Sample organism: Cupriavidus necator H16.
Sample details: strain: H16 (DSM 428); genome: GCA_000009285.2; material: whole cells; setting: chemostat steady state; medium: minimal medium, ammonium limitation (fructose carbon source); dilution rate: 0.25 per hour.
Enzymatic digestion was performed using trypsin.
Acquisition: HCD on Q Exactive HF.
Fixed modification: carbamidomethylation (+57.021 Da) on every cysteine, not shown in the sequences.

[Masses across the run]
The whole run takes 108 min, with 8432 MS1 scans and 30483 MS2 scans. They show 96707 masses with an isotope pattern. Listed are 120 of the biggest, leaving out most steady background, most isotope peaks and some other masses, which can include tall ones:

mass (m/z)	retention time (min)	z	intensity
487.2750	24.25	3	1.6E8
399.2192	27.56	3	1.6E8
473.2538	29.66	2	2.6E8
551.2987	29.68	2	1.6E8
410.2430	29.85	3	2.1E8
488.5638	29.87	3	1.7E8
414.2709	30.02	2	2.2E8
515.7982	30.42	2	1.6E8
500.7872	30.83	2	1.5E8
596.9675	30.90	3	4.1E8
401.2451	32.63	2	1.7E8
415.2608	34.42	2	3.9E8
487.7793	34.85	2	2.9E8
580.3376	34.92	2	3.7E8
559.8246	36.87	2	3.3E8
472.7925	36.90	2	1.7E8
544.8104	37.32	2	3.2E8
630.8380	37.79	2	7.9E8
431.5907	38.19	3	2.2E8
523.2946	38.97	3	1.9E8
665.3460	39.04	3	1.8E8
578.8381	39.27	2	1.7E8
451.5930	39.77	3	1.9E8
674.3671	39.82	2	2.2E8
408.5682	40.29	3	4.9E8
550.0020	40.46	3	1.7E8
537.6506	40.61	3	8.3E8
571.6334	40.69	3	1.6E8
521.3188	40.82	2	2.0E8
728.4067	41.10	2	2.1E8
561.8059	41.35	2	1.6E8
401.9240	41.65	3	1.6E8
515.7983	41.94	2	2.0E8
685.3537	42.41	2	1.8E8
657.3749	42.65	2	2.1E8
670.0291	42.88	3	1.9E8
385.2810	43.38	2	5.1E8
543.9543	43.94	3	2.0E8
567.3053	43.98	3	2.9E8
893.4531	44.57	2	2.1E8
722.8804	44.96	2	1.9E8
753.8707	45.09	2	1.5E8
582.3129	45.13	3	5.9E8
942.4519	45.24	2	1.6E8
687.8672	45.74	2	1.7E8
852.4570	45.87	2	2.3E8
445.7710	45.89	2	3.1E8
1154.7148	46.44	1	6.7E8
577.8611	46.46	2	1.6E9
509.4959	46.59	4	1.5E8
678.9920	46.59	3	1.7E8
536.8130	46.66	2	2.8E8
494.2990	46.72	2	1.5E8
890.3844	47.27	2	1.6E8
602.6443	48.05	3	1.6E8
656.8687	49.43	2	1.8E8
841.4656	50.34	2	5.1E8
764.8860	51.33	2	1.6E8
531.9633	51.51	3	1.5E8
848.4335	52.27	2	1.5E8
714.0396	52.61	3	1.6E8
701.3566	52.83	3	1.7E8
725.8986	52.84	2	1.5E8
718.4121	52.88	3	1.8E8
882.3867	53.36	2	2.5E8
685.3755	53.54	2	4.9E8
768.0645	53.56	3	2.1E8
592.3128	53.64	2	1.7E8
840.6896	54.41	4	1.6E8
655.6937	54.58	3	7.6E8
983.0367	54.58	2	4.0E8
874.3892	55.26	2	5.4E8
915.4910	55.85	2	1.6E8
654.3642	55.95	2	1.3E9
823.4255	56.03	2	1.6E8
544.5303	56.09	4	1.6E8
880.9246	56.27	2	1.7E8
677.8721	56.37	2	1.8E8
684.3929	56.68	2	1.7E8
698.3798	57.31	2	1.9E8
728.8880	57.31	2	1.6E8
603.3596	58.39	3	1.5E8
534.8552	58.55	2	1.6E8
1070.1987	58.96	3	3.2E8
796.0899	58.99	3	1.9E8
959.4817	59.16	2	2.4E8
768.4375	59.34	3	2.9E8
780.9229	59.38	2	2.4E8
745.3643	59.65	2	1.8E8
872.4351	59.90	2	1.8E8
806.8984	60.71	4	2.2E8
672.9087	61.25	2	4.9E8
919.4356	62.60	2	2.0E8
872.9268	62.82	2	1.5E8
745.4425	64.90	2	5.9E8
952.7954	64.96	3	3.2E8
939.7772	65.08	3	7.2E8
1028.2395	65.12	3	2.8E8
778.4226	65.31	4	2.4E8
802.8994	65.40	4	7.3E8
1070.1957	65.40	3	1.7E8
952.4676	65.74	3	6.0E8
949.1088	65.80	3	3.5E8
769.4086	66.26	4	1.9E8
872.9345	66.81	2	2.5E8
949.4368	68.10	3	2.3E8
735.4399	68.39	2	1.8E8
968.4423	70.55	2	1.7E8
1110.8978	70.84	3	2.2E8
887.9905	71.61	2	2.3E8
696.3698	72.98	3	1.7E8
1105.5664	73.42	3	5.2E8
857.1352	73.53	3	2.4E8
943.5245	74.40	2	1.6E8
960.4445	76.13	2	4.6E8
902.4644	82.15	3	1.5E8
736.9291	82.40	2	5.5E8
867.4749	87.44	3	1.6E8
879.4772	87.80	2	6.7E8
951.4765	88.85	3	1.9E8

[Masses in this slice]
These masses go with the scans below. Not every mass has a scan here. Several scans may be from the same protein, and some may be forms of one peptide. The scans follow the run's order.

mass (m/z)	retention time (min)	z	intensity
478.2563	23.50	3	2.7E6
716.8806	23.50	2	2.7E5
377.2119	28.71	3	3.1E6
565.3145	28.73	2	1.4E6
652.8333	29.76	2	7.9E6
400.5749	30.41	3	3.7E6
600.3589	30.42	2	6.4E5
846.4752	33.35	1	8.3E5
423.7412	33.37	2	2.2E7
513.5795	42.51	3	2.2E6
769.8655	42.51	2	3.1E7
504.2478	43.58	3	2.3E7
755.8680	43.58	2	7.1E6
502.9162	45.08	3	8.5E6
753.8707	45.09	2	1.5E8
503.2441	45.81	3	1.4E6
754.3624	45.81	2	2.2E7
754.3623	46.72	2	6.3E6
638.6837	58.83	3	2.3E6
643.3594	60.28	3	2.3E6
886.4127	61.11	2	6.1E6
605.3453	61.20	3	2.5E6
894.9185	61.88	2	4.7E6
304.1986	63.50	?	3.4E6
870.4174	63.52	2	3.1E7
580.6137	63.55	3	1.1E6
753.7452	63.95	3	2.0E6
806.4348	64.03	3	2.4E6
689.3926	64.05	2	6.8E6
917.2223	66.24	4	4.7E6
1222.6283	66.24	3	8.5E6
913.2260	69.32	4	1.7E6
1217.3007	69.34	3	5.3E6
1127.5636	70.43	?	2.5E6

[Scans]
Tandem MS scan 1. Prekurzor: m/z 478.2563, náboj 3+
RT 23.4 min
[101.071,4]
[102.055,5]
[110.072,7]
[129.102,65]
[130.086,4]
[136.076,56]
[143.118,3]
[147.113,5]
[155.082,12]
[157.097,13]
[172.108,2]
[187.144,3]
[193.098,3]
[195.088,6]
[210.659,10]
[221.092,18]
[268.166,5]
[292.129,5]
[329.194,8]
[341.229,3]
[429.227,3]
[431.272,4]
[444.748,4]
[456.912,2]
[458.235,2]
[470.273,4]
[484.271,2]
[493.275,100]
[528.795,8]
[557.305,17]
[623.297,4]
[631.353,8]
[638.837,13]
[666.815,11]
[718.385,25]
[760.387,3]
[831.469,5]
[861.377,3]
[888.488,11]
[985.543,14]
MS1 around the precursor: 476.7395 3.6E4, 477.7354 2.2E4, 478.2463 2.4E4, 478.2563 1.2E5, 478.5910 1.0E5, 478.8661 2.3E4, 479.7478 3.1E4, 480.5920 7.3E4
Best candidate: GVYGAPGISAEQRK
Match probability: 99%
Competing matches: none in contention
Protein: Probable extra-cytoplasmic solute receptor,putative component of transport system, tripartite tricarboxylate transport (TTT) family (H16_A3718, Q0K5E7)
Peak annotations: 101.07 (immonium Q), 102.06 (immonium E), 129.10 (a2), 130.09 (y1-NH3), 136.08 (immonium Y), 147.11 (y1), 155.08 (int(PG)), 157.10 (b2), 193.10 (int(YG-CO)), 221.09 (int(YG)), 268.17 (int(PGI)), 292.13 (int(YGA)), 431.27 (y3), 444.75 (y8²⁺), 484.27 (y9-H2O²⁺), 493.28 (y9²⁺), 528.80 (y10²⁺), 557.31 (y11²⁺), 631.35 (y5), 638.84 (y12²⁺), 718.39 (y6), 831.47 (y7), 888.49 (y8), 985.54 (y9)

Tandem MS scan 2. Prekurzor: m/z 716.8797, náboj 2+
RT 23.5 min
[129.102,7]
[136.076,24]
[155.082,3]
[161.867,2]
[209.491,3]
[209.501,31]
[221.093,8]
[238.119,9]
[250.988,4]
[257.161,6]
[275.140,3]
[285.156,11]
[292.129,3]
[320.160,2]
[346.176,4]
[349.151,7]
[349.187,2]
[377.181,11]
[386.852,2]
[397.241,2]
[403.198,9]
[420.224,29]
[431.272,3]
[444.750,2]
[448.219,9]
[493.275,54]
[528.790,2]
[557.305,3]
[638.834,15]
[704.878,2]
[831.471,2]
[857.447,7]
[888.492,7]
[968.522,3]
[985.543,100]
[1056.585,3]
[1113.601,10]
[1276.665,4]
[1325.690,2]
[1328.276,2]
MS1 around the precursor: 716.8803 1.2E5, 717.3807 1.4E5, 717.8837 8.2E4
Same neutral mass as scan 1, in a different charge state and at about the same time. Recurring here: scan 1's y7, y8, y8²⁺, y9, y9²⁺, y10²⁺, y11²⁺ and y12²⁺.
Best candidate: GVYGAPGISAEQRK
Match probability: 99%
Competing matches: none in contention
Protein: Probable extra-cytoplasmic solute receptor,putative component of transport system, tripartite tricarboxylate transport (TTT) family (H16_A3718, Q0K5E7)
Peak annotations: 129.10 (a2), 136.08 (immonium Y), 155.08 (int(PG)), 221.09 (int(YG)), 292.13 (int(YGA)), 320.16 (b3), 349.19 (a4), 377.18 (b4), 420.22 (a5), 431.27 (y3), 444.75 (y8²⁺), 448.22 (b5), 493.28 (y9²⁺), 528.79 (y10²⁺), 557.31 (y11²⁺), 638.83 (y12²⁺), 831.47 (y7), 888.49 (y8), 968.52 (y9-NH3), 985.54 (y9), 1056.59 (y10), 1113.60 (y11), 1276.67 (y12)

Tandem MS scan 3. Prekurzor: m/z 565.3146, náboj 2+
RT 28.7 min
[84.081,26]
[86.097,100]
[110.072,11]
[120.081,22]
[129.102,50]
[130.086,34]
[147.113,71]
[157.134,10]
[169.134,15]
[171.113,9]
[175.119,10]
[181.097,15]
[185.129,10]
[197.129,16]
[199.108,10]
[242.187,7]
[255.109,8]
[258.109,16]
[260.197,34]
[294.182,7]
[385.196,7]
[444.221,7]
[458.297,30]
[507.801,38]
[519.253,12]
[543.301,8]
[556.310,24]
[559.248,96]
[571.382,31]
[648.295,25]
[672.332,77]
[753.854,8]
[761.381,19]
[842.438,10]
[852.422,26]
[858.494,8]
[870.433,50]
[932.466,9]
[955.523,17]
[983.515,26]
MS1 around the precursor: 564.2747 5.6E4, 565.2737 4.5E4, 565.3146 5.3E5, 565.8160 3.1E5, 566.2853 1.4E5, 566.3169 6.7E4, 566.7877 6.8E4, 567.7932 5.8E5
Best candidate: DRTADIPTLK
Match probability: 99%
Competing matches: none in contention
Protein: Probable extra-cytoplasmic solute receptor,putative component of transport system, tripartite tricarboxylate transport (TTT) family (H16_A3718, Q0K5E7)
Peak annotations: 84.08 (immonium K-NH3), 86.10 (immonium L/I), 129.10 (y1-H2O), 130.09 (y1-NH3), 147.11 (y1), 171.11 (int(PT-CO)), 181.10 (int(PT-H2O)), 199.11 (int(PT)), 242.19 (y2-H2O), 255.11 (b2-NH3), 260.20 (y2), 385.20 (b7²⁺), 444.22 (b4), 458.30 (y4), 507.80 (y9²⁺), 556.31 (precursor-H2O²⁺), 559.25 (b5), 571.38 (y5), 672.33 (b6), 842.44 (a8), 852.42 (b8-H2O), 858.49 (y8), 870.43 (b8), 955.52 (a9), 983.52 (b9)

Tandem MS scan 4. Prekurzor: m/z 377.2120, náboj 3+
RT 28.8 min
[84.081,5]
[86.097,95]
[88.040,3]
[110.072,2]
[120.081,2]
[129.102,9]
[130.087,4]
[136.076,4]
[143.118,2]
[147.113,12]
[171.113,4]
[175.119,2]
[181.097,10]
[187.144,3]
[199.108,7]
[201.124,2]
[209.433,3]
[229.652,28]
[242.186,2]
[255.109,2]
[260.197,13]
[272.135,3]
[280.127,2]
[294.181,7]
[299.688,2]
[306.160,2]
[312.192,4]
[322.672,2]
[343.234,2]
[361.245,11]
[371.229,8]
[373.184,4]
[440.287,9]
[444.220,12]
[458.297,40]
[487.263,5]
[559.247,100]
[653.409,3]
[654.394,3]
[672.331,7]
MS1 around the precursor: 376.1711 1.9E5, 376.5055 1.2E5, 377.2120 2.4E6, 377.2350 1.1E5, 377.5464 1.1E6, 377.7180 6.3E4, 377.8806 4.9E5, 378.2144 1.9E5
Same neutral mass as scan 3, at another charge and at about the same time. Shared peaks include that scan's b4, b5, b6, y1, y2 and y4.
Best candidate: DRTADIPTLK
Match probability: 99%
Competing matches: none in contention
Protein: Probable extra-cytoplasmic solute receptor,putative component of transport system, tripartite tricarboxylate transport (TTT) family (H16_A3718, Q0K5E7)
Peak annotations: 84.08 (immonium K-NH3), 86.10 (immonium L/I), 88.04 (a1), 129.10 (y1-H2O), 130.09 (y1-NH3), 147.11 (y1), 171.11 (int(PT-CO)), 181.10 (int(PT-H2O)), 199.11 (int(PT)), 229.65 (y4²⁺), 242.19 (y2-H2O), 255.11 (b2-NH3), 260.20 (y2), 272.14 (b2), 280.13 (b5²⁺), 294.18 (int(IPT-H2O)), 312.19 (int(IPT)), 343.23 (y3-H2O), 361.25 (y3), 373.18 (b3), 440.29 (y4-H2O), 444.22 (b4), 458.30 (y4), 559.25 (b5), 672.33 (b6)

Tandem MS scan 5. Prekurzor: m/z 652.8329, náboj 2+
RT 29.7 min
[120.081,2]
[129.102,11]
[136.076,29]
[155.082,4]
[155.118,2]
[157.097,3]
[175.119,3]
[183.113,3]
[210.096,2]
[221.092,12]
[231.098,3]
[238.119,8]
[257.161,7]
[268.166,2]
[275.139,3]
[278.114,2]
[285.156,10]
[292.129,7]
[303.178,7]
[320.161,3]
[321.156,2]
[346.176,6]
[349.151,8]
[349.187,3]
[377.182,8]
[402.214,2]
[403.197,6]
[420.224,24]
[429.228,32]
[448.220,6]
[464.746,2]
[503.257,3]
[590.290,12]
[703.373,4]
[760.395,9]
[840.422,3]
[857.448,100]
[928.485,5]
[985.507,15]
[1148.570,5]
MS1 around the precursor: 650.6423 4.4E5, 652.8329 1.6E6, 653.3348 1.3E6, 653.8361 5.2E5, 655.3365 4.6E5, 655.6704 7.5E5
Compared with scan 2, this peptide measures about 128.09 Da lighter. Recurring here: that scan's b3, b4 and b5. Moved by the same mass, divided by the ion's charge: that scan's y3 to 303.18 (y2 here), y7 to 703.37 (y6 here), y8 to 760.40 (y7 here), y9 to 857.45 (y8 here), y9²⁺ to 429.23 (y8²⁺ here).
Best candidate: GVYGAPGISAEQR
Match probability: 99%
Competing matches: none in contention
Protein: Probable extra-cytoplasmic solute receptor,putative component of transport system, tripartite tricarboxylate transport (TTT) family (H16_A3718, Q0K5E7)
Peak annotations: 129.10 (a2), 136.08 (immonium Y), 155.08 (int(PG)), 157.10 (b2), 175.12 (y1), 221.09 (int(YG)), 268.17 (int(PGI)), 292.13 (int(YGA)), 303.18 (y2), 320.16 (b3), 349.19 (a4), 377.18 (b4), 420.22 (y8-H2O²⁺), 429.23 (y8²⁺), 448.22 (b5), 464.75 (y9²⁺), 503.26 (y4), 590.29 (y5), 703.37 (y6), 760.40 (y7), 840.42 (y8-NH3), 857.45 (y8), 928.49 (y9), 985.51 (y10), 1148.57 (y11)

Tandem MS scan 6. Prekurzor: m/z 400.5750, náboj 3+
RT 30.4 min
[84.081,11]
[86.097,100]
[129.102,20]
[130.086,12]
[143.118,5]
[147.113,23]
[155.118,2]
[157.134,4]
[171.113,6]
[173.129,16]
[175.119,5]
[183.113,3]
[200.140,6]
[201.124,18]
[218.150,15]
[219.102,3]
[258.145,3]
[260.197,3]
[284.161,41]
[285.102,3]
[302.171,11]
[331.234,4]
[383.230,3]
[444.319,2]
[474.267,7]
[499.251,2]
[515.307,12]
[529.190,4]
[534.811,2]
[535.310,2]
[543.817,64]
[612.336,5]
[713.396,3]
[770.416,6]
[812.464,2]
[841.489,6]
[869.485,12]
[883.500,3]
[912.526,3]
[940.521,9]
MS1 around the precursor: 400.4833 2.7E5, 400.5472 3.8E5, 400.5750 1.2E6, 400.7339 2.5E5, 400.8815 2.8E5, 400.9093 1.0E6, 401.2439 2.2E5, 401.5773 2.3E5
Best candidate: LGGSLRELGVAK
Match probability: 98%
Competing matches: none in contention
Protein: Probable extra-cytoplasmic solute receptor,putative component of transport system, tripartite tricarboxylate transport (TTT) family (H16_A3718, Q0K5E7)
Peak annotations: 84.08 (immonium K-NH3), 86.10 (immonium L/I), 129.10 (y1-H2O), 130.09 (y1-NH3), 143.12 (a2), 147.11 (y1), 171.11 (b2), 200.14 (a3), 201.12 (y2-NH3), 218.15 (y2), 258.15 (int(GSL)), 515.31 (y10²⁺), 534.81 (y11-H2O²⁺), 535.31 (y11-NH3²⁺), 543.82 (y11²⁺), 713.40 (b7), 883.50 (b9)

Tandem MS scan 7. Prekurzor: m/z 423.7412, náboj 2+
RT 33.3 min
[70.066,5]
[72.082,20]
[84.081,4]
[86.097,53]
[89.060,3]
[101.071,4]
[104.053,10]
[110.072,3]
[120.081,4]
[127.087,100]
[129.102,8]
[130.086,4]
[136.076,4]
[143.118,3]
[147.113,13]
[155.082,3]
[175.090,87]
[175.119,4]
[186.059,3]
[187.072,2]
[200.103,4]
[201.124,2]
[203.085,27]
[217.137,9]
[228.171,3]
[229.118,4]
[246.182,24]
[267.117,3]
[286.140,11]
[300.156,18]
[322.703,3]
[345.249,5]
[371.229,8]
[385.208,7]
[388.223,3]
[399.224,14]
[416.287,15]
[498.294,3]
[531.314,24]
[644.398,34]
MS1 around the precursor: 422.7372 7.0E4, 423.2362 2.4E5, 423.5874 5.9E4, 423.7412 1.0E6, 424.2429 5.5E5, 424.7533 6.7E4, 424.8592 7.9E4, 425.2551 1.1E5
Best candidate: AMIDAVVK
Match probability: 99%
Competing matches: none in contention
Protein: Probable extra-cytoplasmic solute receptor,putative component of transport system, tripartite tricarboxylate transport (TTT) family (H16_A3718, Q0K5E7)
Peak annotations: 72.08 (immonium V), 84.08 (immonium K-NH3), 86.10 (immonium L/I), 104.05 (immonium M), 129.10 (y1-H2O), 130.09 (y1-NH3), 147.11 (y1), 175.09 (a2), 187.07 (int(DA)), 201.12 (int(ID-CO)), 203.09 (b2), 228.17 (y2-H2O), 229.12 (int(ID)), 246.18 (y2), 286.14 (int(DAV)), 300.16 (int(IDA)), 322.70 (y6²⁺), 345.25 (y3), 385.21 (int(DAVV)), 388.22 (y7²⁺), 399.22 (int(IDAV)), 416.29 (y4), 531.31 (y5), 644.40 (y6)

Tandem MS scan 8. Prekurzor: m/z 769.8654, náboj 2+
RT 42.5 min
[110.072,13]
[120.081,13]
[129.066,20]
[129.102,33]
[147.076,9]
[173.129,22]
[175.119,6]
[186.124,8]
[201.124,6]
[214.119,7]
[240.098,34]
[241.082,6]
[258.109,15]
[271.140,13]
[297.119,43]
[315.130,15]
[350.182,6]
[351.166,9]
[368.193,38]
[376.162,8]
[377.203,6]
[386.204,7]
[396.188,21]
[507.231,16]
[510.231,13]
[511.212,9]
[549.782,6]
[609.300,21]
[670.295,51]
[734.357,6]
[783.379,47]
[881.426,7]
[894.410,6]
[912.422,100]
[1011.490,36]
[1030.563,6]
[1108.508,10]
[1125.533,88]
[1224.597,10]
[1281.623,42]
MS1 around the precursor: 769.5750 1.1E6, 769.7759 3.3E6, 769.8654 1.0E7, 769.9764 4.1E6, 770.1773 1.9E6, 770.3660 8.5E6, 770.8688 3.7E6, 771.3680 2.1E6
Best candidate: EQGVNVEIYNW[+31.9898]R
Match probability: 90%
Competing matches: none in contention
Protein: Probable extra-cytoplasmic solute receptor,putative component of transport system, tripartite tricarboxylate transport (TTT) family (H16_A3718, Q0K5E7)
Peak annotations: 175.12 (y1), 186.12 (int(VN-CO)), 214.12 (int(VN)), 240.10 (b2-H2O), 241.08 (b2-NH3), 258.11 (b2), 271.14 (int(GVN)), 297.12 (b3-H2O), 315.13 (b3), 376.16 (y2-NH3), 396.19 (b4-H2O), 507.23 (y3), 510.23 (b5-H2O), 511.21 (b5-NH3), 609.30 (b6-H2O), 670.30 (y4), 783.38 (y5), 894.41 (y6-H2O), 912.42 (y6), 1011.49 (y7), 1108.51 (y8-NH3), 1125.53 (y8), 1224.60 (y9), 1281.62 (y10)

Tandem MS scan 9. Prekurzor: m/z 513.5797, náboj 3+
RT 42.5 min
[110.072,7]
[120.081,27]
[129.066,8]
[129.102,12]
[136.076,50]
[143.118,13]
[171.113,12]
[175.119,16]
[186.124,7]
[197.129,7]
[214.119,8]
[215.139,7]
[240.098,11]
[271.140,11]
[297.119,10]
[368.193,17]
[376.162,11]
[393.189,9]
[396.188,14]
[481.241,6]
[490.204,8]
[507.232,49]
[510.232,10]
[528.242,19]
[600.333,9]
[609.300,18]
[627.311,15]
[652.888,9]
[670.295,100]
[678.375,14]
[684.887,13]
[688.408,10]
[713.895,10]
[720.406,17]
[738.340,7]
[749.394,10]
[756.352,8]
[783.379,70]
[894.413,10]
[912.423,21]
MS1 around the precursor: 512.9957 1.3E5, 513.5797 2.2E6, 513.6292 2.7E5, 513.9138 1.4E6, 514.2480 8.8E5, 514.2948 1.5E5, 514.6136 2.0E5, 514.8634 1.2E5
The same neutral mass as scan 8, at another charge and at about the same time. The peaks in common include scan 8's y1, y3, y4, y5 and y6.
Best candidate: EQGVNVEIYNW[+31.9898]R
Match probability: 90%
Competing matches: none in contention
Protein: Probable extra-cytoplasmic solute receptor,putative component of transport system, tripartite tricarboxylate transport (TTT) family (H16_A3718, Q0K5E7)
Peak annotations: 136.08 (immonium Y), 175.12 (y1), 186.12 (int(VN-CO)), 214.12 (int(VN)), 240.10 (b2-H2O), 271.14 (int(GVN)), 297.12 (b3-H2O), 376.16 (y2-NH3), 393.19 (y2), 396.19 (b4-H2O), 490.20 (y3-NH3), 507.23 (y3), 510.23 (b5-H2O), 528.24 (b5), 609.30 (b6-H2O), 627.31 (b6), 670.30 (y4), 738.34 (b7-H2O), 756.35 (b7), 783.38 (y5), 894.41 (y6-H2O), 912.42 (y6)

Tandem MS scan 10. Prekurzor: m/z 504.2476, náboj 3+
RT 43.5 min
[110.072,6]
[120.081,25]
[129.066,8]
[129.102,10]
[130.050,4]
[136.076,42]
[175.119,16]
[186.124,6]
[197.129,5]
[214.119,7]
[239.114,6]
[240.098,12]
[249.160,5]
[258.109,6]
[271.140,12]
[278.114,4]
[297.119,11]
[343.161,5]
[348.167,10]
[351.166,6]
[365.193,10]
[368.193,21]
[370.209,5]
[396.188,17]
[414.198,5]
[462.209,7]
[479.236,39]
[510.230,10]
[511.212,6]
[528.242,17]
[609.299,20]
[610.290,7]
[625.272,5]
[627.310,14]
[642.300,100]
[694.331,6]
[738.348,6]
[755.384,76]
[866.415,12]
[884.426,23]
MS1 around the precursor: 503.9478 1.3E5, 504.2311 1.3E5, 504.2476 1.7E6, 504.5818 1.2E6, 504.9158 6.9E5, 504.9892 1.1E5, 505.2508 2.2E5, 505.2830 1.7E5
Compared with scan 8, the neutral mass is about 28.00 Da lighter. Recurring here: that scan's b2 and y1. Shifted by that mass: scan 8's y3 to 479.24, y4 to 642.30, y5 to 755.38, y6 to 884.43.
Best candidate: EQGVNVEIYNW[+3.9949]R
Match probability: 90%
Competing matches: none in contention
Protein: Probable extra-cytoplasmic solute receptor,putative component of transport system, tripartite tricarboxylate transport (TTT) family (H16_A3718, Q0K5E7)
Peak annotations: 136.08 (immonium Y), 175.12 (y1), 186.12 (int(VN-CO)), 214.12 (int(VN)), 240.10 (b2-H2O), 258.11 (b2), 271.14 (int(GVN)), 278.11 (int(YN)), 297.12 (b3-H2O), 343.16 (int(NVE)), 348.17 (y2-NH3), 365.19 (y2), 370.21 (int(GVNV)), 396.19 (b4-H2O), 414.20 (b4), 462.21 (y3-NH3), 479.24 (y3), 510.23 (b5-H2O), 511.21 (b5-NH3), 528.24 (b5), 609.30 (b6-H2O), 625.27 (y4-NH3), 627.31 (b6), 642.30 (y4), 738.35 (b7-H2O), 755.38 (y5), 866.42 (y6-H2O), 884.43 (y6)

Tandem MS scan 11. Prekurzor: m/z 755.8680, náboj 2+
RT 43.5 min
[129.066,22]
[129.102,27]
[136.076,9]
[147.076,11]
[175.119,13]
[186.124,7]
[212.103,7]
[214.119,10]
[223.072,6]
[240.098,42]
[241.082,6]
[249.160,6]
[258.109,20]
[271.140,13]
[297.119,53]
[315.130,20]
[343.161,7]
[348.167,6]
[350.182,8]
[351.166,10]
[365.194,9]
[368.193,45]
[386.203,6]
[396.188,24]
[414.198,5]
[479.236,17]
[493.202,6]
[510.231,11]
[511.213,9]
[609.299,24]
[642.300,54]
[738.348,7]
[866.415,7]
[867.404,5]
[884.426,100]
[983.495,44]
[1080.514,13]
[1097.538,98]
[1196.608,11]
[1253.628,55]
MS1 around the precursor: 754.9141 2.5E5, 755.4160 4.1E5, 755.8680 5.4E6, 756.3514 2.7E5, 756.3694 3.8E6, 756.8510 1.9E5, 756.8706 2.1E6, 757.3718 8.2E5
The same neutral mass as scan 10, at another charge and at about the same time. Shared peaks include that scan's b2, b4, y1, y2, y3, y4 and y6.
Best candidate: EQGVNVEIYNW[+3.9949]R
Match probability: 90%
Competing matches: none in contention
Protein: Probable extra-cytoplasmic solute receptor,putative component of transport system, tripartite tricarboxylate transport (TTT) family (H16_A3718, Q0K5E7)
Peak annotations: 136.08 (immonium Y), 175.12 (y1), 186.12 (int(VN-CO)), 214.12 (int(VN)), 240.10 (b2-H2O), 241.08 (b2-NH3), 258.11 (b2), 271.14 (int(GVN)), 297.12 (b3-H2O), 315.13 (b3), 343.16 (int(NVE)), 348.17 (y2-NH3), 365.19 (y2), 386.20 (a4), 396.19 (b4-H2O), 414.20 (b4), 479.24 (y3), 510.23 (b5-H2O), 511.21 (b5-NH3), 609.30 (b6-H2O), 642.30 (y4), 738.35 (b7-H2O), 866.42 (y6-H2O), 867.40 (y6-NH3), 884.43 (y6), 983.50 (y7), 1080.51 (y8-NH3), 1097.54 (y8), 1196.61 (y9), 1253.63 (y10)

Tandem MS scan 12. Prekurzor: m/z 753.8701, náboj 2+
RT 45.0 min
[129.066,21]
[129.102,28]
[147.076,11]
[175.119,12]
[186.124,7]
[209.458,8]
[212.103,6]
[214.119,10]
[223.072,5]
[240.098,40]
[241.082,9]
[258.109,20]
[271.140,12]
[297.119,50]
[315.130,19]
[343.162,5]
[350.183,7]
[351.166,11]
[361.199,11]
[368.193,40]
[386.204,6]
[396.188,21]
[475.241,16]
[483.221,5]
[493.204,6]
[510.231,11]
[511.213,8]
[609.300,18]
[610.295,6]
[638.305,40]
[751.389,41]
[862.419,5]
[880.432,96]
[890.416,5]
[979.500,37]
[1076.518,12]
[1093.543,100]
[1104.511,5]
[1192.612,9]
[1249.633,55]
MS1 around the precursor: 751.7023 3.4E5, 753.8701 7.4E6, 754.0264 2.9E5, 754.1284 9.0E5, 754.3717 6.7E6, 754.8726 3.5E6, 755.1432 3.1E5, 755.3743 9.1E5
Relative to scan 10, this peptide measures about 4.00 Da lighter. The peaks in common include that scan's b2 and y1. Shifted by that mass: scan 10's y2 to 361.20, y3 to 475.24, y4 to 638.31, y5 to 751.39, y6 to 880.43.
Best candidate: EQGVNVEIYNWR
Match probability: 99%
Competing matches: none in contention
Protein: Probable extra-cytoplasmic solute receptor,putative component of transport system, tripartite tricarboxylate transport (TTT) family (H16_A3718, Q0K5E7)
Peak annotations: 175.12 (y1), 186.12 (int(VN-CO)), 214.12 (int(VN)), 240.10 (b2-H2O), 241.08 (b2-NH3), 258.11 (b2), 271.14 (int(GVN)), 297.12 (b3-H2O), 315.13 (b3), 343.16 (int(NVE)), 361.20 (y2), 396.19 (b4-H2O), 475.24 (y3), 510.23 (b5-H2O), 511.21 (b5-NH3), 609.30 (b6-H2O), 638.31 (y4), 751.39 (y5), 862.42 (y6-H2O), 880.43 (y6), 979.50 (y7), 1076.52 (y8-NH3), 1093.54 (y8), 1192.61 (y9), 1249.63 (y10)

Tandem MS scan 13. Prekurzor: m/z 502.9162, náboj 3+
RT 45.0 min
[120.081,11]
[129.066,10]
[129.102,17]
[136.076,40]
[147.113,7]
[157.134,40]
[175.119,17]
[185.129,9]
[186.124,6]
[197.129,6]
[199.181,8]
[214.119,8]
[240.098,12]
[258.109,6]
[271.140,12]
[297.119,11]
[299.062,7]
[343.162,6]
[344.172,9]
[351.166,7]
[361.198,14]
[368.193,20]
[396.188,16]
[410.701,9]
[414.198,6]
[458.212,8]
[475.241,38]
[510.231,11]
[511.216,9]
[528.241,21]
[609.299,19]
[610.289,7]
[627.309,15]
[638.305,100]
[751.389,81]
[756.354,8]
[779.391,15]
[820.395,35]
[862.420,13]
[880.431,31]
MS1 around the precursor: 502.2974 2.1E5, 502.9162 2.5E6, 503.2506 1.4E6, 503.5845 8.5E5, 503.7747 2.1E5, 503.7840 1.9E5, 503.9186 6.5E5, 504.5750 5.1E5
Same neutral mass as scan 12, in a different charge state and at about the same time. Shared peaks include that scan's b2, y1, y2, y3, y4, y5 and y6.
Best candidate: EQGVNVEIYNWR
Match probability: 99%
Competing matches: none in contention
Protein: Probable extra-cytoplasmic solute receptor,putative component of transport system, tripartite tricarboxylate transport (TTT) family (H16_A3718, Q0K5E7)
Peak annotations: 136.08 (immonium Y), 175.12 (y1), 186.12 (int(VN-CO)), 214.12 (int(VN)), 240.10 (b2-H2O), 258.11 (b2), 271.14 (int(GVN)), 297.12 (b3-H2O), 343.16 (int(NVE)), 344.17 (y2-NH3), 361.20 (y2), 396.19 (b4-H2O), 414.20 (b4), 458.21 (y3-NH3), 475.24 (y3), 510.23 (b5-H2O), 511.22 (b5-NH3), 528.24 (b5), 609.30 (b6-H2O), 610.29 (b6-NH3), 627.31 (b6), 638.31 (y4), 751.39 (y5), 756.35 (b7), 862.42 (y6-H2O), 880.43 (y6)

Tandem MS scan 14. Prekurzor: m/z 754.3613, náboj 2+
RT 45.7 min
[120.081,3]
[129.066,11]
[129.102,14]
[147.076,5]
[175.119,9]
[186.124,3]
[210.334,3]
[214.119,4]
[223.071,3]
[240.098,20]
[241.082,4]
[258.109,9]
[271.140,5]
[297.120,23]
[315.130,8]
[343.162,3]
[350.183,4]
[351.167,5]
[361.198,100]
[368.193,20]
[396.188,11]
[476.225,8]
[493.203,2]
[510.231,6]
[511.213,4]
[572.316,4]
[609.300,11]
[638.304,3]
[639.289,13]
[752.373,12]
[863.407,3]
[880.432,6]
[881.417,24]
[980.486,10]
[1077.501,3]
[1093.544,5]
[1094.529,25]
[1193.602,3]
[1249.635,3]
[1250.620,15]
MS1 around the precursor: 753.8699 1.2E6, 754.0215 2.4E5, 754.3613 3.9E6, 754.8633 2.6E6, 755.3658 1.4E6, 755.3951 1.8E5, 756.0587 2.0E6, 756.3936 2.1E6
Against scan 13, the neutral mass is about 0.98 Da heavier. Shared peaks include that scan's b2, y1 and y2. Shifted by that mass: that scan's y3 to 476.23, y4 to 639.29, y5 to 752.37, y6 to 881.42.
Best candidate: EQGVNVEIYN[+0.9840]WR
Match probability: 99%
Competing matches: none in contention
Protein: Probable extra-cytoplasmic solute receptor,putative component of transport system, tripartite tricarboxylate transport (TTT) family (H16_A3718, Q0K5E7)
Peak annotations: 175.12 (y1), 186.12 (int(VN-CO)), 214.12 (int(VN)), 240.10 (b2-H2O), 241.08 (b2-NH3), 258.11 (b2), 271.14 (int(GVN)), 297.12 (b3-H2O), 315.13 (b3), 343.16 (int(NVE)), 361.20 (y2), 396.19 (b4-H2O), 476.23 (y3), 510.23 (b5-H2O), 511.21 (b5-NH3), 609.30 (b6-H2O), 639.29 (y4), 752.37 (y5), 863.41 (y6-H2O), 881.42 (y6), 980.49 (y7), 1077.50 (y8-NH3), 1094.53 (y8), 1193.60 (y9), 1250.62 (y10)

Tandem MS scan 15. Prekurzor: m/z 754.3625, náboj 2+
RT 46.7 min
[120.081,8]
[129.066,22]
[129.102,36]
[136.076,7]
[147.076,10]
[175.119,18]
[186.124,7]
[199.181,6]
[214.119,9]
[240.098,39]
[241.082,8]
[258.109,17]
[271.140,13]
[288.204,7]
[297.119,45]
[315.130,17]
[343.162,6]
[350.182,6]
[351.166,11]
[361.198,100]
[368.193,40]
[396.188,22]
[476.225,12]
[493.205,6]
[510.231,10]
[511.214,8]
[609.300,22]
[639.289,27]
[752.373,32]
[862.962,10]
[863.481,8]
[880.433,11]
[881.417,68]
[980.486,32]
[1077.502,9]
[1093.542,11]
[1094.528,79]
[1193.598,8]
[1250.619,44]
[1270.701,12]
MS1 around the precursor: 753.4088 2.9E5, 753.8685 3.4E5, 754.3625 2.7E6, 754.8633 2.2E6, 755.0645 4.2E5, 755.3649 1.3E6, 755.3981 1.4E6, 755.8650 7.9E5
The same precursor as scan 14. The peaks in common include scan 14's y3, y4, y5, y6, y7, y8, y9 and y10.
Best candidate: EQGVNVEIYN[+0.9840]WR
Match probability: 99%
Competing matches: none in contention
Protein: Probable extra-cytoplasmic solute receptor,putative component of transport system, tripartite tricarboxylate transport (TTT) family (H16_A3718, Q0K5E7)
Peak annotations: 136.08 (immonium Y), 175.12 (y1), 186.12 (int(VN-CO)), 214.12 (int(VN)), 240.10 (b2-H2O), 241.08 (b2-NH3), 258.11 (b2), 271.14 (int(GVN)), 297.12 (b3-H2O), 315.13 (b3), 343.16 (int(NVE)), 361.20 (y2), 396.19 (b4-H2O), 476.23 (y3), 510.23 (b5-H2O), 511.21 (b5-NH3), 609.30 (b6-H2O), 639.29 (y4), 752.37 (y5), 881.42 (y6), 980.49 (y7), 1077.50 (y8-NH3), 1094.53 (y8), 1193.60 (y9), 1250.62 (y10)

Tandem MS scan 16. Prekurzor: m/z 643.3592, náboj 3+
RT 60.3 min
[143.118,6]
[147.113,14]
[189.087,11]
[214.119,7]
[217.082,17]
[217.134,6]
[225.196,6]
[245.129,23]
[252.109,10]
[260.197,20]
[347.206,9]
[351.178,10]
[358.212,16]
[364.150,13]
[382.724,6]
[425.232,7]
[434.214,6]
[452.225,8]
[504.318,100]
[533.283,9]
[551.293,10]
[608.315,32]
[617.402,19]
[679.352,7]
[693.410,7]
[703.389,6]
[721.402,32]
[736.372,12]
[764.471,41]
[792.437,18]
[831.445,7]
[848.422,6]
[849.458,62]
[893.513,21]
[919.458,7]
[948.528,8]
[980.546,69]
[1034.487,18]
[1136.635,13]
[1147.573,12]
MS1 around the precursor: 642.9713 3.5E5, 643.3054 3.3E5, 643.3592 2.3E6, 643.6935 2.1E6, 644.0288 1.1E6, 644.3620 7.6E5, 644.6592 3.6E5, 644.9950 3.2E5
Best candidate: GGHVTVGIAGVSEFLPFIK
Match probability: 99%
Competing matches: none in contention
Protein: Probable extra-cytoplasmic solute receptor,putative component of transport system, tripartite tricarboxylate transport (TTT) family (H16_A3718, Q0K5E7)
Peak annotations: 147.11 (y1), 189.09 (int(SE-CO)), 217.08 (int(SE)), 217.13 (int(PF-CO)), 245.13 (int(PF)), 252.11 (b3), 260.20 (y2), 351.18 (b4), 358.21 (int(FLP)), 364.15 (int(SEF)), 425.23 (b10²⁺), 434.21 (b5-H2O), 452.23 (b5), 504.32 (y4), 533.28 (b6-H2O), 551.29 (b6), 608.32 (b7), 617.40 (y5), 703.39 (b8-H2O), 721.40 (b8), 764.47 (y6), 792.44 (b9), 831.45 (b10-H2O), 849.46 (b10), 893.51 (y7), 948.53 (b11), 980.55 (y8), 1136.64 (y10)

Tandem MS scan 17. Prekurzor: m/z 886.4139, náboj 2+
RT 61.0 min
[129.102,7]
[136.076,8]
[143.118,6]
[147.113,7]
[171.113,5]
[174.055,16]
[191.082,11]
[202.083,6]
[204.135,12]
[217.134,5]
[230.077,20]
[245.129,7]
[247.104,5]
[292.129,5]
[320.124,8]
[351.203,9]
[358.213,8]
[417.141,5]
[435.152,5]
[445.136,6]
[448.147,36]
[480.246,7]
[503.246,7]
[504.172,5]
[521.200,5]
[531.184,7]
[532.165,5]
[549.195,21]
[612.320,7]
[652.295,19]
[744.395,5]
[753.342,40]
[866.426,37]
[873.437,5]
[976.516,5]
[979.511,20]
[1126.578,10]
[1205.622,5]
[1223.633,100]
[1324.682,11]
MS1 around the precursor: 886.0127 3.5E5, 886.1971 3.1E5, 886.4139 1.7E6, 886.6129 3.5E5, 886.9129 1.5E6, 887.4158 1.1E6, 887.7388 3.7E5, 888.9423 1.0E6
Best candidate: NDW[+31.9898]TPFLLTGDEFGK
Match probability: 90%
Competing matches: none in contention
Protein: Probable extra-cytoplasmic solute receptor,putative component of transport system, tripartite tricarboxylate transport (TTT) family (H16_A3718, Q0K5E7)
Peak annotations: 129.10 (y1-H2O), 147.11 (y1), 202.08 (a2), 204.14 (y2), 217.13 (int(PF-CO)), 230.08 (b2), 245.13 (int(PF)), 292.13 (int(W[+31.9898]T-CO)), 320.12 (int(W[+31.9898]T)), 351.20 (y3), 358.21 (int(PFL)), 417.14 (int(DW[+31.9898]T-H2O)), 435.15 (int(DW[+31.9898]T)), 448.15 (b3), 480.25 (y4), 521.20 (a4), 531.18 (b4-H2O), 532.17 (b4-NH3), 549.20 (b4), 612.32 (y11²⁺), 652.30 (y6), 753.34 (y7), 866.43 (y8), 979.51 (y9), 1126.58 (y10), 1205.62 (y11-H2O), 1223.63 (y11), 1324.68 (y12)

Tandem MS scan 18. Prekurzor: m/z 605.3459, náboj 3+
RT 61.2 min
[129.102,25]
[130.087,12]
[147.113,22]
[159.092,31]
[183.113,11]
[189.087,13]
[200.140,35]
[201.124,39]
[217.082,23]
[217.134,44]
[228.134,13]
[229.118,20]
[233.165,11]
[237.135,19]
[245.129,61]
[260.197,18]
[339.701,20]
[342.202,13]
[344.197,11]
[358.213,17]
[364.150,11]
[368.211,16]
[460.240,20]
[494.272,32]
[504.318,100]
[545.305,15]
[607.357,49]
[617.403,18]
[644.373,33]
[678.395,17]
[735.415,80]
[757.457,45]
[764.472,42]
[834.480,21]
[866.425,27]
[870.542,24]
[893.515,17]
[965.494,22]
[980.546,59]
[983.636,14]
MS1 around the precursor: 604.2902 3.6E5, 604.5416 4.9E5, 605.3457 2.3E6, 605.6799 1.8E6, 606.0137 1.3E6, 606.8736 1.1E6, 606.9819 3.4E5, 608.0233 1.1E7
Relative to scan 16, this peptide measures about 114.04 Da lighter. Recurring here: scan 16's y1, y2, y4, y5, y6, y7 and y8. Moved by the same mass: scan 16's b4 to 237.14 (b2 here), b7 to 494.27 (b5 here), b8 to 607.36 (b6 here), b9 to 678.40 (b7 here), b10 to 735.42 (b8 here).
Best candidate: HVTVGIAGVSEFLPFIK
Match probability: 99%
Competing matches: none in contention
Protein: Probable extra-cytoplasmic solute receptor,putative component of transport system, tripartite tricarboxylate transport (TTT) family (H16_A3718, Q0K5E7)
Peak annotations: 129.10 (y1-H2O), 130.09 (y1-NH3), 147.11 (y1), 183.11 (int(VT-H2O)), 189.09 (int(SE-CO)), 201.12 (int(VT)), 217.08 (int(SE)), 217.13 (int(PF-CO)), 228.13 (int(AGV)), 237.14 (b2), 245.13 (int(PF)), 260.20 (y2), 339.70 (b7²⁺), 358.21 (int(FLP)), 364.15 (int(SEF)), 368.21 (b8²⁺), 494.27 (b5), 504.32 (y4), 607.36 (b6), 617.40 (y5), 678.40 (b7), 735.42 (b8), 764.47 (y6), 834.48 (b9), 893.52 (y7), 980.55 (y8)

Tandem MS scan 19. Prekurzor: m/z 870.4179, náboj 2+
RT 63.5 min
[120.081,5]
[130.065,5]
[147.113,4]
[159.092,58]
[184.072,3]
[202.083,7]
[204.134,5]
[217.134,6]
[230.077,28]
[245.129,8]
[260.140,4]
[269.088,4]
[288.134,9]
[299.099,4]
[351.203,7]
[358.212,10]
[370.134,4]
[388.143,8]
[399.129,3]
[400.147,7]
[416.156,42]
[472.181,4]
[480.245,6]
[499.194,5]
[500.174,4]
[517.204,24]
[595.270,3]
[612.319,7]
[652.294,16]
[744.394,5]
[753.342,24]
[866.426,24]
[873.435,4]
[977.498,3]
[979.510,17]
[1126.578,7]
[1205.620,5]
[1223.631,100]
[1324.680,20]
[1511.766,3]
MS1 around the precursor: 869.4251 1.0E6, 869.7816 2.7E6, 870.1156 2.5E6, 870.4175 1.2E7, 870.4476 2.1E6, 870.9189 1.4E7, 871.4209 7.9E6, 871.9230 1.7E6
Compared with scan 17, the neutral mass is about 31.99 Da lighter. Recurring here: scan 17's y6, y7, y8, y9, y10, y11, y11²⁺ and y12. Shifted by that mass: scan 17's b3 to 416.16, b4 to 517.20.
Best candidate: NDWTPFLLTGDEFGK
Match probability: 99%
Competing matches: none in contention
Protein: Probable extra-cytoplasmic solute receptor,putative component of transport system, tripartite tricarboxylate transport (TTT) family (H16_A3718, Q0K5E7)
Peak annotations: 120.08 (immonium F), 147.11 (y1), 159.09 (immonium W), 202.08 (a2), 204.13 (y2), 217.13 (int(PF-CO)), 230.08 (b2), 245.13 (int(PF)), 260.14 (int(WT-CO)), 288.13 (int(WT)), 351.20 (y3), 358.21 (int(PFL)), 399.13 (b3-NH3), 416.16 (b3), 480.25 (y4), 499.19 (b4-H2O), 500.17 (b4-NH3), 517.20 (b4), 595.27 (y5), 612.32 (y11²⁺), 652.29 (y6), 753.34 (y7), 866.43 (y8), 979.51 (y9), 1126.58 (y10), 1205.62 (y11-H2O), 1223.63 (y11), 1324.68 (y12)

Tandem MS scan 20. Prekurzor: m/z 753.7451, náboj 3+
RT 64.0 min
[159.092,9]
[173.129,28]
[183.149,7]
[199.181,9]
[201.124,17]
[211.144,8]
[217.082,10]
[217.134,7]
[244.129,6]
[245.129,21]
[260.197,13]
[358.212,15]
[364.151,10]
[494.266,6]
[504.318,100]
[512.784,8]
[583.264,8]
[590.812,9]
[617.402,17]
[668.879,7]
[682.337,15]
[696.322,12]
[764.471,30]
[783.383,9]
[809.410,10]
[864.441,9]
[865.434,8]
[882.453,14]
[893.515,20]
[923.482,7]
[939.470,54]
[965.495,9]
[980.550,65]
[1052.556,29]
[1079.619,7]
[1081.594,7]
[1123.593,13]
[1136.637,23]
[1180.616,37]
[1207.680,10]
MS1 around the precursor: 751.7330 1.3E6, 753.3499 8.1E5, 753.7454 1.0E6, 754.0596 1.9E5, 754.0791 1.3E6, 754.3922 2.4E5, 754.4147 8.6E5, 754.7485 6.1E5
Against scan 16, the neutral mass is about 331.16 Da heavier. Shared peaks include scan 16's y2, y4, y5, y6, y7, y8 and y10. Shifted by that mass: scan 16's b3 to 583.26 (b6 here), b4 to 682.34 (b7 here), b5 to 783.38 (b8 here), b6 to 882.45 (b9 here), b7 to 939.47 (b10 here).
Best candidate: SIMGGHVTVGIAGVSEFLPFIK
Match probability: 99%
Competing matches: none in contention
Protein: Probable extra-cytoplasmic solute receptor,putative component of transport system, tripartite tricarboxylate transport (TTT) family (H16_A3718, Q0K5E7)
Peak annotations: 173.13 (a2), 183.15 (int(LP-CO)), 201.12 (b2), 211.14 (int(LP)), 217.08 (int(SE)), 217.13 (int(PF-CO)), 244.13 (int(GVS)), 245.13 (int(PF)), 260.20 (y2), 358.21 (int(FLP)), 364.15 (int(SEF)), 504.32 (y4), 583.26 (b6), 590.81 (b13²⁺), 617.40 (y5), 682.34 (b7), 764.47 (y6), 783.38 (b8), 864.44 (b9-H2O), 882.45 (b9), 893.52 (y7), 939.47 (b10), 980.55 (y8), 1052.56 (b11), 1079.62 (y9), 1123.59 (b12), 1136.64 (y10), 1180.62 (b13), 1207.68 (y11)

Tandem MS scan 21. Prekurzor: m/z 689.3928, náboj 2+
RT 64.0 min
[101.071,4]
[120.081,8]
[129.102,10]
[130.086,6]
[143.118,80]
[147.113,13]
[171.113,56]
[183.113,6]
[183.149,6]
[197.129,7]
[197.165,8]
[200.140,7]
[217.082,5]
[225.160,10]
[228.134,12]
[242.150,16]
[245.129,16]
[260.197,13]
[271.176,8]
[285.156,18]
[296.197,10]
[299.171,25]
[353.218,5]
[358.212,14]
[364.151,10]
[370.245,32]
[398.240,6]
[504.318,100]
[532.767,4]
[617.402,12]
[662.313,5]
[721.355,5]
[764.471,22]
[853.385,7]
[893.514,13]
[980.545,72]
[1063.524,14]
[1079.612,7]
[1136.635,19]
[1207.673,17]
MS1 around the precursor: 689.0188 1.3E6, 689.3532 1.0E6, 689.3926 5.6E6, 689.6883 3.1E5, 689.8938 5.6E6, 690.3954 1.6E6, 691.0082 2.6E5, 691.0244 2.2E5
Relative to scan 18, this peptide measures about 436.24 Da lighter. The peaks in common include that scan's y1, y2, y4, y5, y6, y7 and y8. Shifted by that mass: that scan's b6 to 171.11 (b2 here), b7 to 242.15 (b3 here), b8 to 299.17 (b4 here), b9 to 398.24 (b5 here).
Best candidate: GIAGVSEFLPFIK
Match probability: 99%
Competing matches: none in contention
Protein: Probable extra-cytoplasmic solute receptor,putative component of transport system, tripartite tricarboxylate transport (TTT) family (H16_A3718, Q0K5E7)
Peak annotations: 120.08 (immonium F), 129.10 (y1-H2O), 130.09 (y1-NH3), 143.12 (a2), 147.11 (y1), 171.11 (b2), 217.08 (int(SE)), 228.13 (int(AGV)), 242.15 (b3), 245.13 (int(PF)), 260.20 (y2), 271.18 (a4), 299.17 (b4), 358.21 (int(FLP)), 364.15 (int(SEF)), 370.25 (a5), 398.24 (b5), 504.32 (y4), 617.40 (y5), 764.47 (y6), 893.51 (y7), 980.55 (y8), 1079.61 (y9), 1136.64 (y10), 1207.67 (y11)

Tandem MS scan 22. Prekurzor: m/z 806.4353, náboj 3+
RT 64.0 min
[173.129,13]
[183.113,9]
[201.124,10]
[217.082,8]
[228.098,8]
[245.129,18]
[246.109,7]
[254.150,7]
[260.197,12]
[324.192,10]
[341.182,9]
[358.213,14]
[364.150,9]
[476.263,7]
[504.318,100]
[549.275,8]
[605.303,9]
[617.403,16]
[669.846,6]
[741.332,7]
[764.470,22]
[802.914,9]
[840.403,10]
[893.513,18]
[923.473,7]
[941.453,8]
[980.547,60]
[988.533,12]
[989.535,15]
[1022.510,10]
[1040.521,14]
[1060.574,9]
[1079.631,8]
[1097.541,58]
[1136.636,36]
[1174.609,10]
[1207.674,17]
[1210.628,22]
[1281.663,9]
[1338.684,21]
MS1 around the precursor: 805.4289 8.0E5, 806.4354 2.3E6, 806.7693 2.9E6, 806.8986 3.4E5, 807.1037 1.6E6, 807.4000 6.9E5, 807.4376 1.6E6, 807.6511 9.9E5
Compared with scan 20, this peptide measures about 158.07 Da heavier. The peaks in common include that scan's y2, y4, y5, y6, y7, y8, y10 and y11. Moved by the same mass: scan 20's b6 to 741.33 (b8 here), b7 to 840.40 (b9 here), b8 to 941.45 (b10 here), b9 to 1040.52 (b11 here), b10 to 1097.54 (b12 here).
Best candidate: SASIMGGHVTVGIAGVSEFLPFIK
Match probability: 99%
Competing matches: none in contention
Protein: Probable extra-cytoplasmic solute receptor,putative component of transport system, tripartite tricarboxylate transport (TTT) family (H16_A3718, Q0K5E7)
Peak annotations: 173.13 (int(SI-CO)), 183.11 (int(SI-H2O)), 201.12 (int(SI)), 217.08 (int(SE)), 228.10 (b3-H2O), 245.13 (int(PF)), 246.11 (b3), 260.20 (y2), 341.18 (b4-H2O), 358.21 (int(FLP)), 364.15 (int(SEF)), 504.32 (y4), 549.28 (b12²⁺), 617.40 (y5), 669.85 (b15²⁺), 741.33 (b8), 764.47 (y6), 840.40 (b9), 893.51 (y7), 941.45 (b10), 980.55 (y8), 1022.51 (b11-H2O), 1040.52 (b11), 1097.54 (b12), 1136.64 (y10), 1207.67 (y11), 1210.63 (b13), 1281.66 (b14), 1338.68 (b15)

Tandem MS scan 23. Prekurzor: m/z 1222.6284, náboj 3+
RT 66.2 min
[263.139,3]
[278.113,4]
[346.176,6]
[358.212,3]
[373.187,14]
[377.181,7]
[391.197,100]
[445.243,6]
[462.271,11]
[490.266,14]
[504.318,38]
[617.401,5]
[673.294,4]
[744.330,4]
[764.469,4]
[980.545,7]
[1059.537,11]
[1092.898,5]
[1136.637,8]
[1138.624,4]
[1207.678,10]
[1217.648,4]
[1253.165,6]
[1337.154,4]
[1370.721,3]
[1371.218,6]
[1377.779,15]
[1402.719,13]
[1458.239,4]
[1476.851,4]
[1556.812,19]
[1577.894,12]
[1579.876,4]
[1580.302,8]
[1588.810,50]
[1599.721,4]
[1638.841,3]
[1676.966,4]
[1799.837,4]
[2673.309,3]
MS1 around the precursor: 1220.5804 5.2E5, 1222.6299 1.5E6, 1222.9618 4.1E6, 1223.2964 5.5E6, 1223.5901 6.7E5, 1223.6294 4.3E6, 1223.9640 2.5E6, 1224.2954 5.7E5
Relative to scan 22, this peptide measures about 1248.58 Da heavier. Recurring here: scan 22's y4, y5, y6, y8, y10 and y11.
Best candidate: INYVPFQGGGEASASIM[+15.9949]GGHVTVGIAGVSEFLPFIK
Match probability: 90%
Competing matches: none in contention
Protein: Probable extra-cytoplasmic solute receptor,putative component of transport system, tripartite tricarboxylate transport (TTT) family (H16_A3718, Q0K5E7)
Peak annotations: 263.14 (int(YV)), 278.11 (int(NY)), 358.21 (int(FLP)), 373.19 (b3-H2O), 377.18 (int(NYV)), 391.20 (b3), 462.27 (a4), 490.27 (b4), 504.32 (y4), 617.40 (y5), 764.47 (y6), 980.55 (y8), 1136.64 (y10), 1207.68 (y11), 1370.72 (y29-CH4SO²⁺), 1371.22 (y29-CH4SO²⁺ 13C), 1377.78 (y13), 1402.72 (y29²⁺), 1458.24 (y30-NH3²⁺), 1476.85 (y14), 1556.81 (y32-CH4SO²⁺), 1577.89 (y15), 1580.30 (y32-NH3²⁺), 1588.81 (y32²⁺), 1676.97 (y16)

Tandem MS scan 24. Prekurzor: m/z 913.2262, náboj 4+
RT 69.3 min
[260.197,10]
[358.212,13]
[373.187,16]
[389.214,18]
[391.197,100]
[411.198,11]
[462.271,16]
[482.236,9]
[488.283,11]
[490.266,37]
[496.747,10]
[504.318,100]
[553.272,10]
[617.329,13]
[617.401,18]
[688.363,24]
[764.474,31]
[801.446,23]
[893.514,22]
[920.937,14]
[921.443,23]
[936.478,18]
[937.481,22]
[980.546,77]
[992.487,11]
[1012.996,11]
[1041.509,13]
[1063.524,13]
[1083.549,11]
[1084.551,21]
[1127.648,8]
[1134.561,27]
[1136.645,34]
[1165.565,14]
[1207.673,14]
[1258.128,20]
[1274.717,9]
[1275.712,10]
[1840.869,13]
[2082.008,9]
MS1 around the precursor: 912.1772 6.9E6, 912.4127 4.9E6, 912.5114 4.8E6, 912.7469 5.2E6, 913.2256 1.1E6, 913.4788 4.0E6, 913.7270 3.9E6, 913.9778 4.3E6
Compared with scan 23, the neutral mass is about 15.99 Da lighter. Shared peaks include scan 23's b3, b4, y4, y5, y6, y8, y10 and y11.
Best candidate: INYVPFQGGGEASASIMGGHVTVGIAGVSEFLPFIK
Match probability: 90%
Competing matches: none in contention
Protein: Probable extra-cytoplasmic solute receptor,putative component of transport system, tripartite tricarboxylate transport (TTT) family (H16_A3718, Q0K5E7)
Peak annotations: 260.20 (y2), 358.21 (int(FLP)), 373.19 (b3-H2O), 391.20 (b3), 462.27 (a4), 490.27 (b4), 504.32 (y4), 617.40 (y5), 764.47 (y6), 893.51 (y7), 980.55 (y8), 1136.65 (y10), 1165.57 (b24²⁺), 1207.67 (y11)

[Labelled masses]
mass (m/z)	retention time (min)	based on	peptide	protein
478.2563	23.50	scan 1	GVYGAPGISAEQRK	Probable extra-cytoplasmic solute receptor,putative component of transport system, tripartite tricarboxylate transport (TTT) family (Q0K5E7)
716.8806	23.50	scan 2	GVYGAPGISAEQRK	Probable extra-cytoplasmic solute receptor,putative component of transport system, tripartite tricarboxylate transport (TTT) family (Q0K5E7)
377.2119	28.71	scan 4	DRTADIPTLK	Probable extra-cytoplasmic solute receptor,putative component of transport system, tripartite tricarboxylate transport (TTT) family (Q0K5E7)
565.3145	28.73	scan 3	DRTADIPTLK	Probable extra-cytoplasmic solute receptor,putative component of transport system, tripartite tricarboxylate transport (TTT) family (Q0K5E7)
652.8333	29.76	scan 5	GVYGAPGISAEQR	Probable extra-cytoplasmic solute receptor,putative component of transport system, tripartite tricarboxylate transport (TTT) family (Q0K5E7)
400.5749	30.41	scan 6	LGGSLRELGVAK	Probable extra-cytoplasmic solute receptor,putative component of transport system, tripartite tricarboxylate transport (TTT) family (Q0K5E7)
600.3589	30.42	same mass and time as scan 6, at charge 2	LGGSLRELGVAK	Probable extra-cytoplasmic solute receptor,putative component of transport system, tripartite tricarboxylate transport (TTT) family (Q0K5E7)
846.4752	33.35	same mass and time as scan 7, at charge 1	AMIDAVVK	Probable extra-cytoplasmic solute receptor,putative component of transport system, tripartite tricarboxylate transport (TTT) family (Q0K5E7)
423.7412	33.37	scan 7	AMIDAVVK	Probable extra-cytoplasmic solute receptor,putative component of transport system, tripartite tricarboxylate transport (TTT) family (Q0K5E7)
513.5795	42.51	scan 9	EQGVNVEIYNW[+31.9898]R	Probable extra-cytoplasmic solute receptor,putative component of transport system, tripartite tricarboxylate transport (TTT) family (Q0K5E7)
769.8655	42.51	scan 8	EQGVNVEIYNW[+31.9898]R	Probable extra-cytoplasmic solute receptor,putative component of transport system, tripartite tricarboxylate transport (TTT) family (Q0K5E7)
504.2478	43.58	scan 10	EQGVNVEIYNW[+3.9949]R	Probable extra-cytoplasmic solute receptor,putative component of transport system, tripartite tricarboxylate transport (TTT) family (Q0K5E7)
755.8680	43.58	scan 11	EQGVNVEIYNW[+3.9949]R	Probable extra-cytoplasmic solute receptor,putative component of transport system, tripartite tricarboxylate transport (TTT) family (Q0K5E7)
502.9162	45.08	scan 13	EQGVNVEIYNWR	Probable extra-cytoplasmic solute receptor,putative component of transport system, tripartite tricarboxylate transport (TTT) family (Q0K5E7)
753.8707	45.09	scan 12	EQGVNVEIYNWR	Probable extra-cytoplasmic solute receptor,putative component of transport system, tripartite tricarboxylate transport (TTT) family (Q0K5E7)
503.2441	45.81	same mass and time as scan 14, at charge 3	EQGVNVEIYN[+0.9840]WR	Probable extra-cytoplasmic solute receptor,putative component of transport system, tripartite tricarboxylate transport (TTT) family (Q0K5E7)
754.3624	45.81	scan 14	EQGVNVEIYN[+0.9840]WR	Probable extra-cytoplasmic solute receptor,putative component of transport system, tripartite tricarboxylate transport (TTT) family (Q0K5E7)
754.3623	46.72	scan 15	EQGVNVEIYN[+0.9840]WR	Probable extra-cytoplasmic solute receptor,putative component of transport system, tripartite tricarboxylate transport (TTT) family (Q0K5E7)
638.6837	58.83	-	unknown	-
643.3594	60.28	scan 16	GGHVTVGIAGVSEFLPFIK	Probable extra-cytoplasmic solute receptor,putative component of transport system, tripartite tricarboxylate transport (TTT) family (Q0K5E7)
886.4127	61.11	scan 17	NDW[+31.9898]TPFLLTGDEFGK	Probable extra-cytoplasmic solute receptor,putative component of transport system, tripartite tricarboxylate transport (TTT) family (Q0K5E7)
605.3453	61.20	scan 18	HVTVGIAGVSEFLPFIK	Probable extra-cytoplasmic solute receptor,putative component of transport system, tripartite tricarboxylate transport (TTT) family (Q0K5E7)
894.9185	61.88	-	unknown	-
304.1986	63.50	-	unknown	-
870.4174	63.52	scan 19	NDWTPFLLTGDEFGK	Probable extra-cytoplasmic solute receptor,putative component of transport system, tripartite tricarboxylate transport (TTT) family (Q0K5E7)
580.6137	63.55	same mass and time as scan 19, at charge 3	NDWTPFLLTGDEFGK	Probable extra-cytoplasmic solute receptor,putative component of transport system, tripartite tricarboxylate transport (TTT) family (Q0K5E7)
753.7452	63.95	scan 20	SIMGGHVTVGIAGVSEFLPFIK	Probable extra-cytoplasmic solute receptor,putative component of transport system, tripartite tricarboxylate transport (TTT) family (Q0K5E7)
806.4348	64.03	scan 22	SASIMGGHVTVGIAGVSEFLPFIK	Probable extra-cytoplasmic solute receptor,putative component of transport system, tripartite tricarboxylate transport (TTT) family (Q0K5E7)
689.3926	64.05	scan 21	GIAGVSEFLPFIK	Probable extra-cytoplasmic solute receptor,putative component of transport system, tripartite tricarboxylate transport (TTT) family (Q0K5E7)
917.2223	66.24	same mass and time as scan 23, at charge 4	INYVPFQGGGEASASIM[+15.9949]GGHVTVGIAGVSEFLPFIK	Probable extra-cytoplasmic solute receptor,putative component of transport system, tripartite tricarboxylate transport (TTT) family (Q0K5E7)
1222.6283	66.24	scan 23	INYVPFQGGGEASASIM[+15.9949]GGHVTVGIAGVSEFLPFIK	Probable extra-cytoplasmic solute receptor,putative component of transport system, tripartite tricarboxylate transport (TTT) family (Q0K5E7)
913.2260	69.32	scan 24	INYVPFQGGGEASASIMGGHVTVGIAGVSEFLPFIK	Probable extra-cytoplasmic solute receptor,putative component of transport system, tripartite tricarboxylate transport (TTT) family (Q0K5E7)
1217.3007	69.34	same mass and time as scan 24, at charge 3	INYVPFQGGGEASASIMGGHVTVGIAGVSEFLPFIK	Probable extra-cytoplasmic solute receptor,putative component of transport system, tripartite tricarboxylate transport (TTT) family (Q0K5E7)
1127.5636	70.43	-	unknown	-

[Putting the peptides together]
- Scans 1, 2, 3, 4, 5, 6, 7, 8, 9, 10, 11, 12, 13, 14, 15, 16, 17, 18, 19, 20, 21, 22, 23 and 24: 13 peptides of Probable extra-cytoplasmic solute receptor,putative component of transport system, tripartite tricarboxylate transport (TTT) family (H16_A3718, Q0K5E7). These scans cover residues 183-218, 231-274, 288-302 and 311-322 of its 322 residues.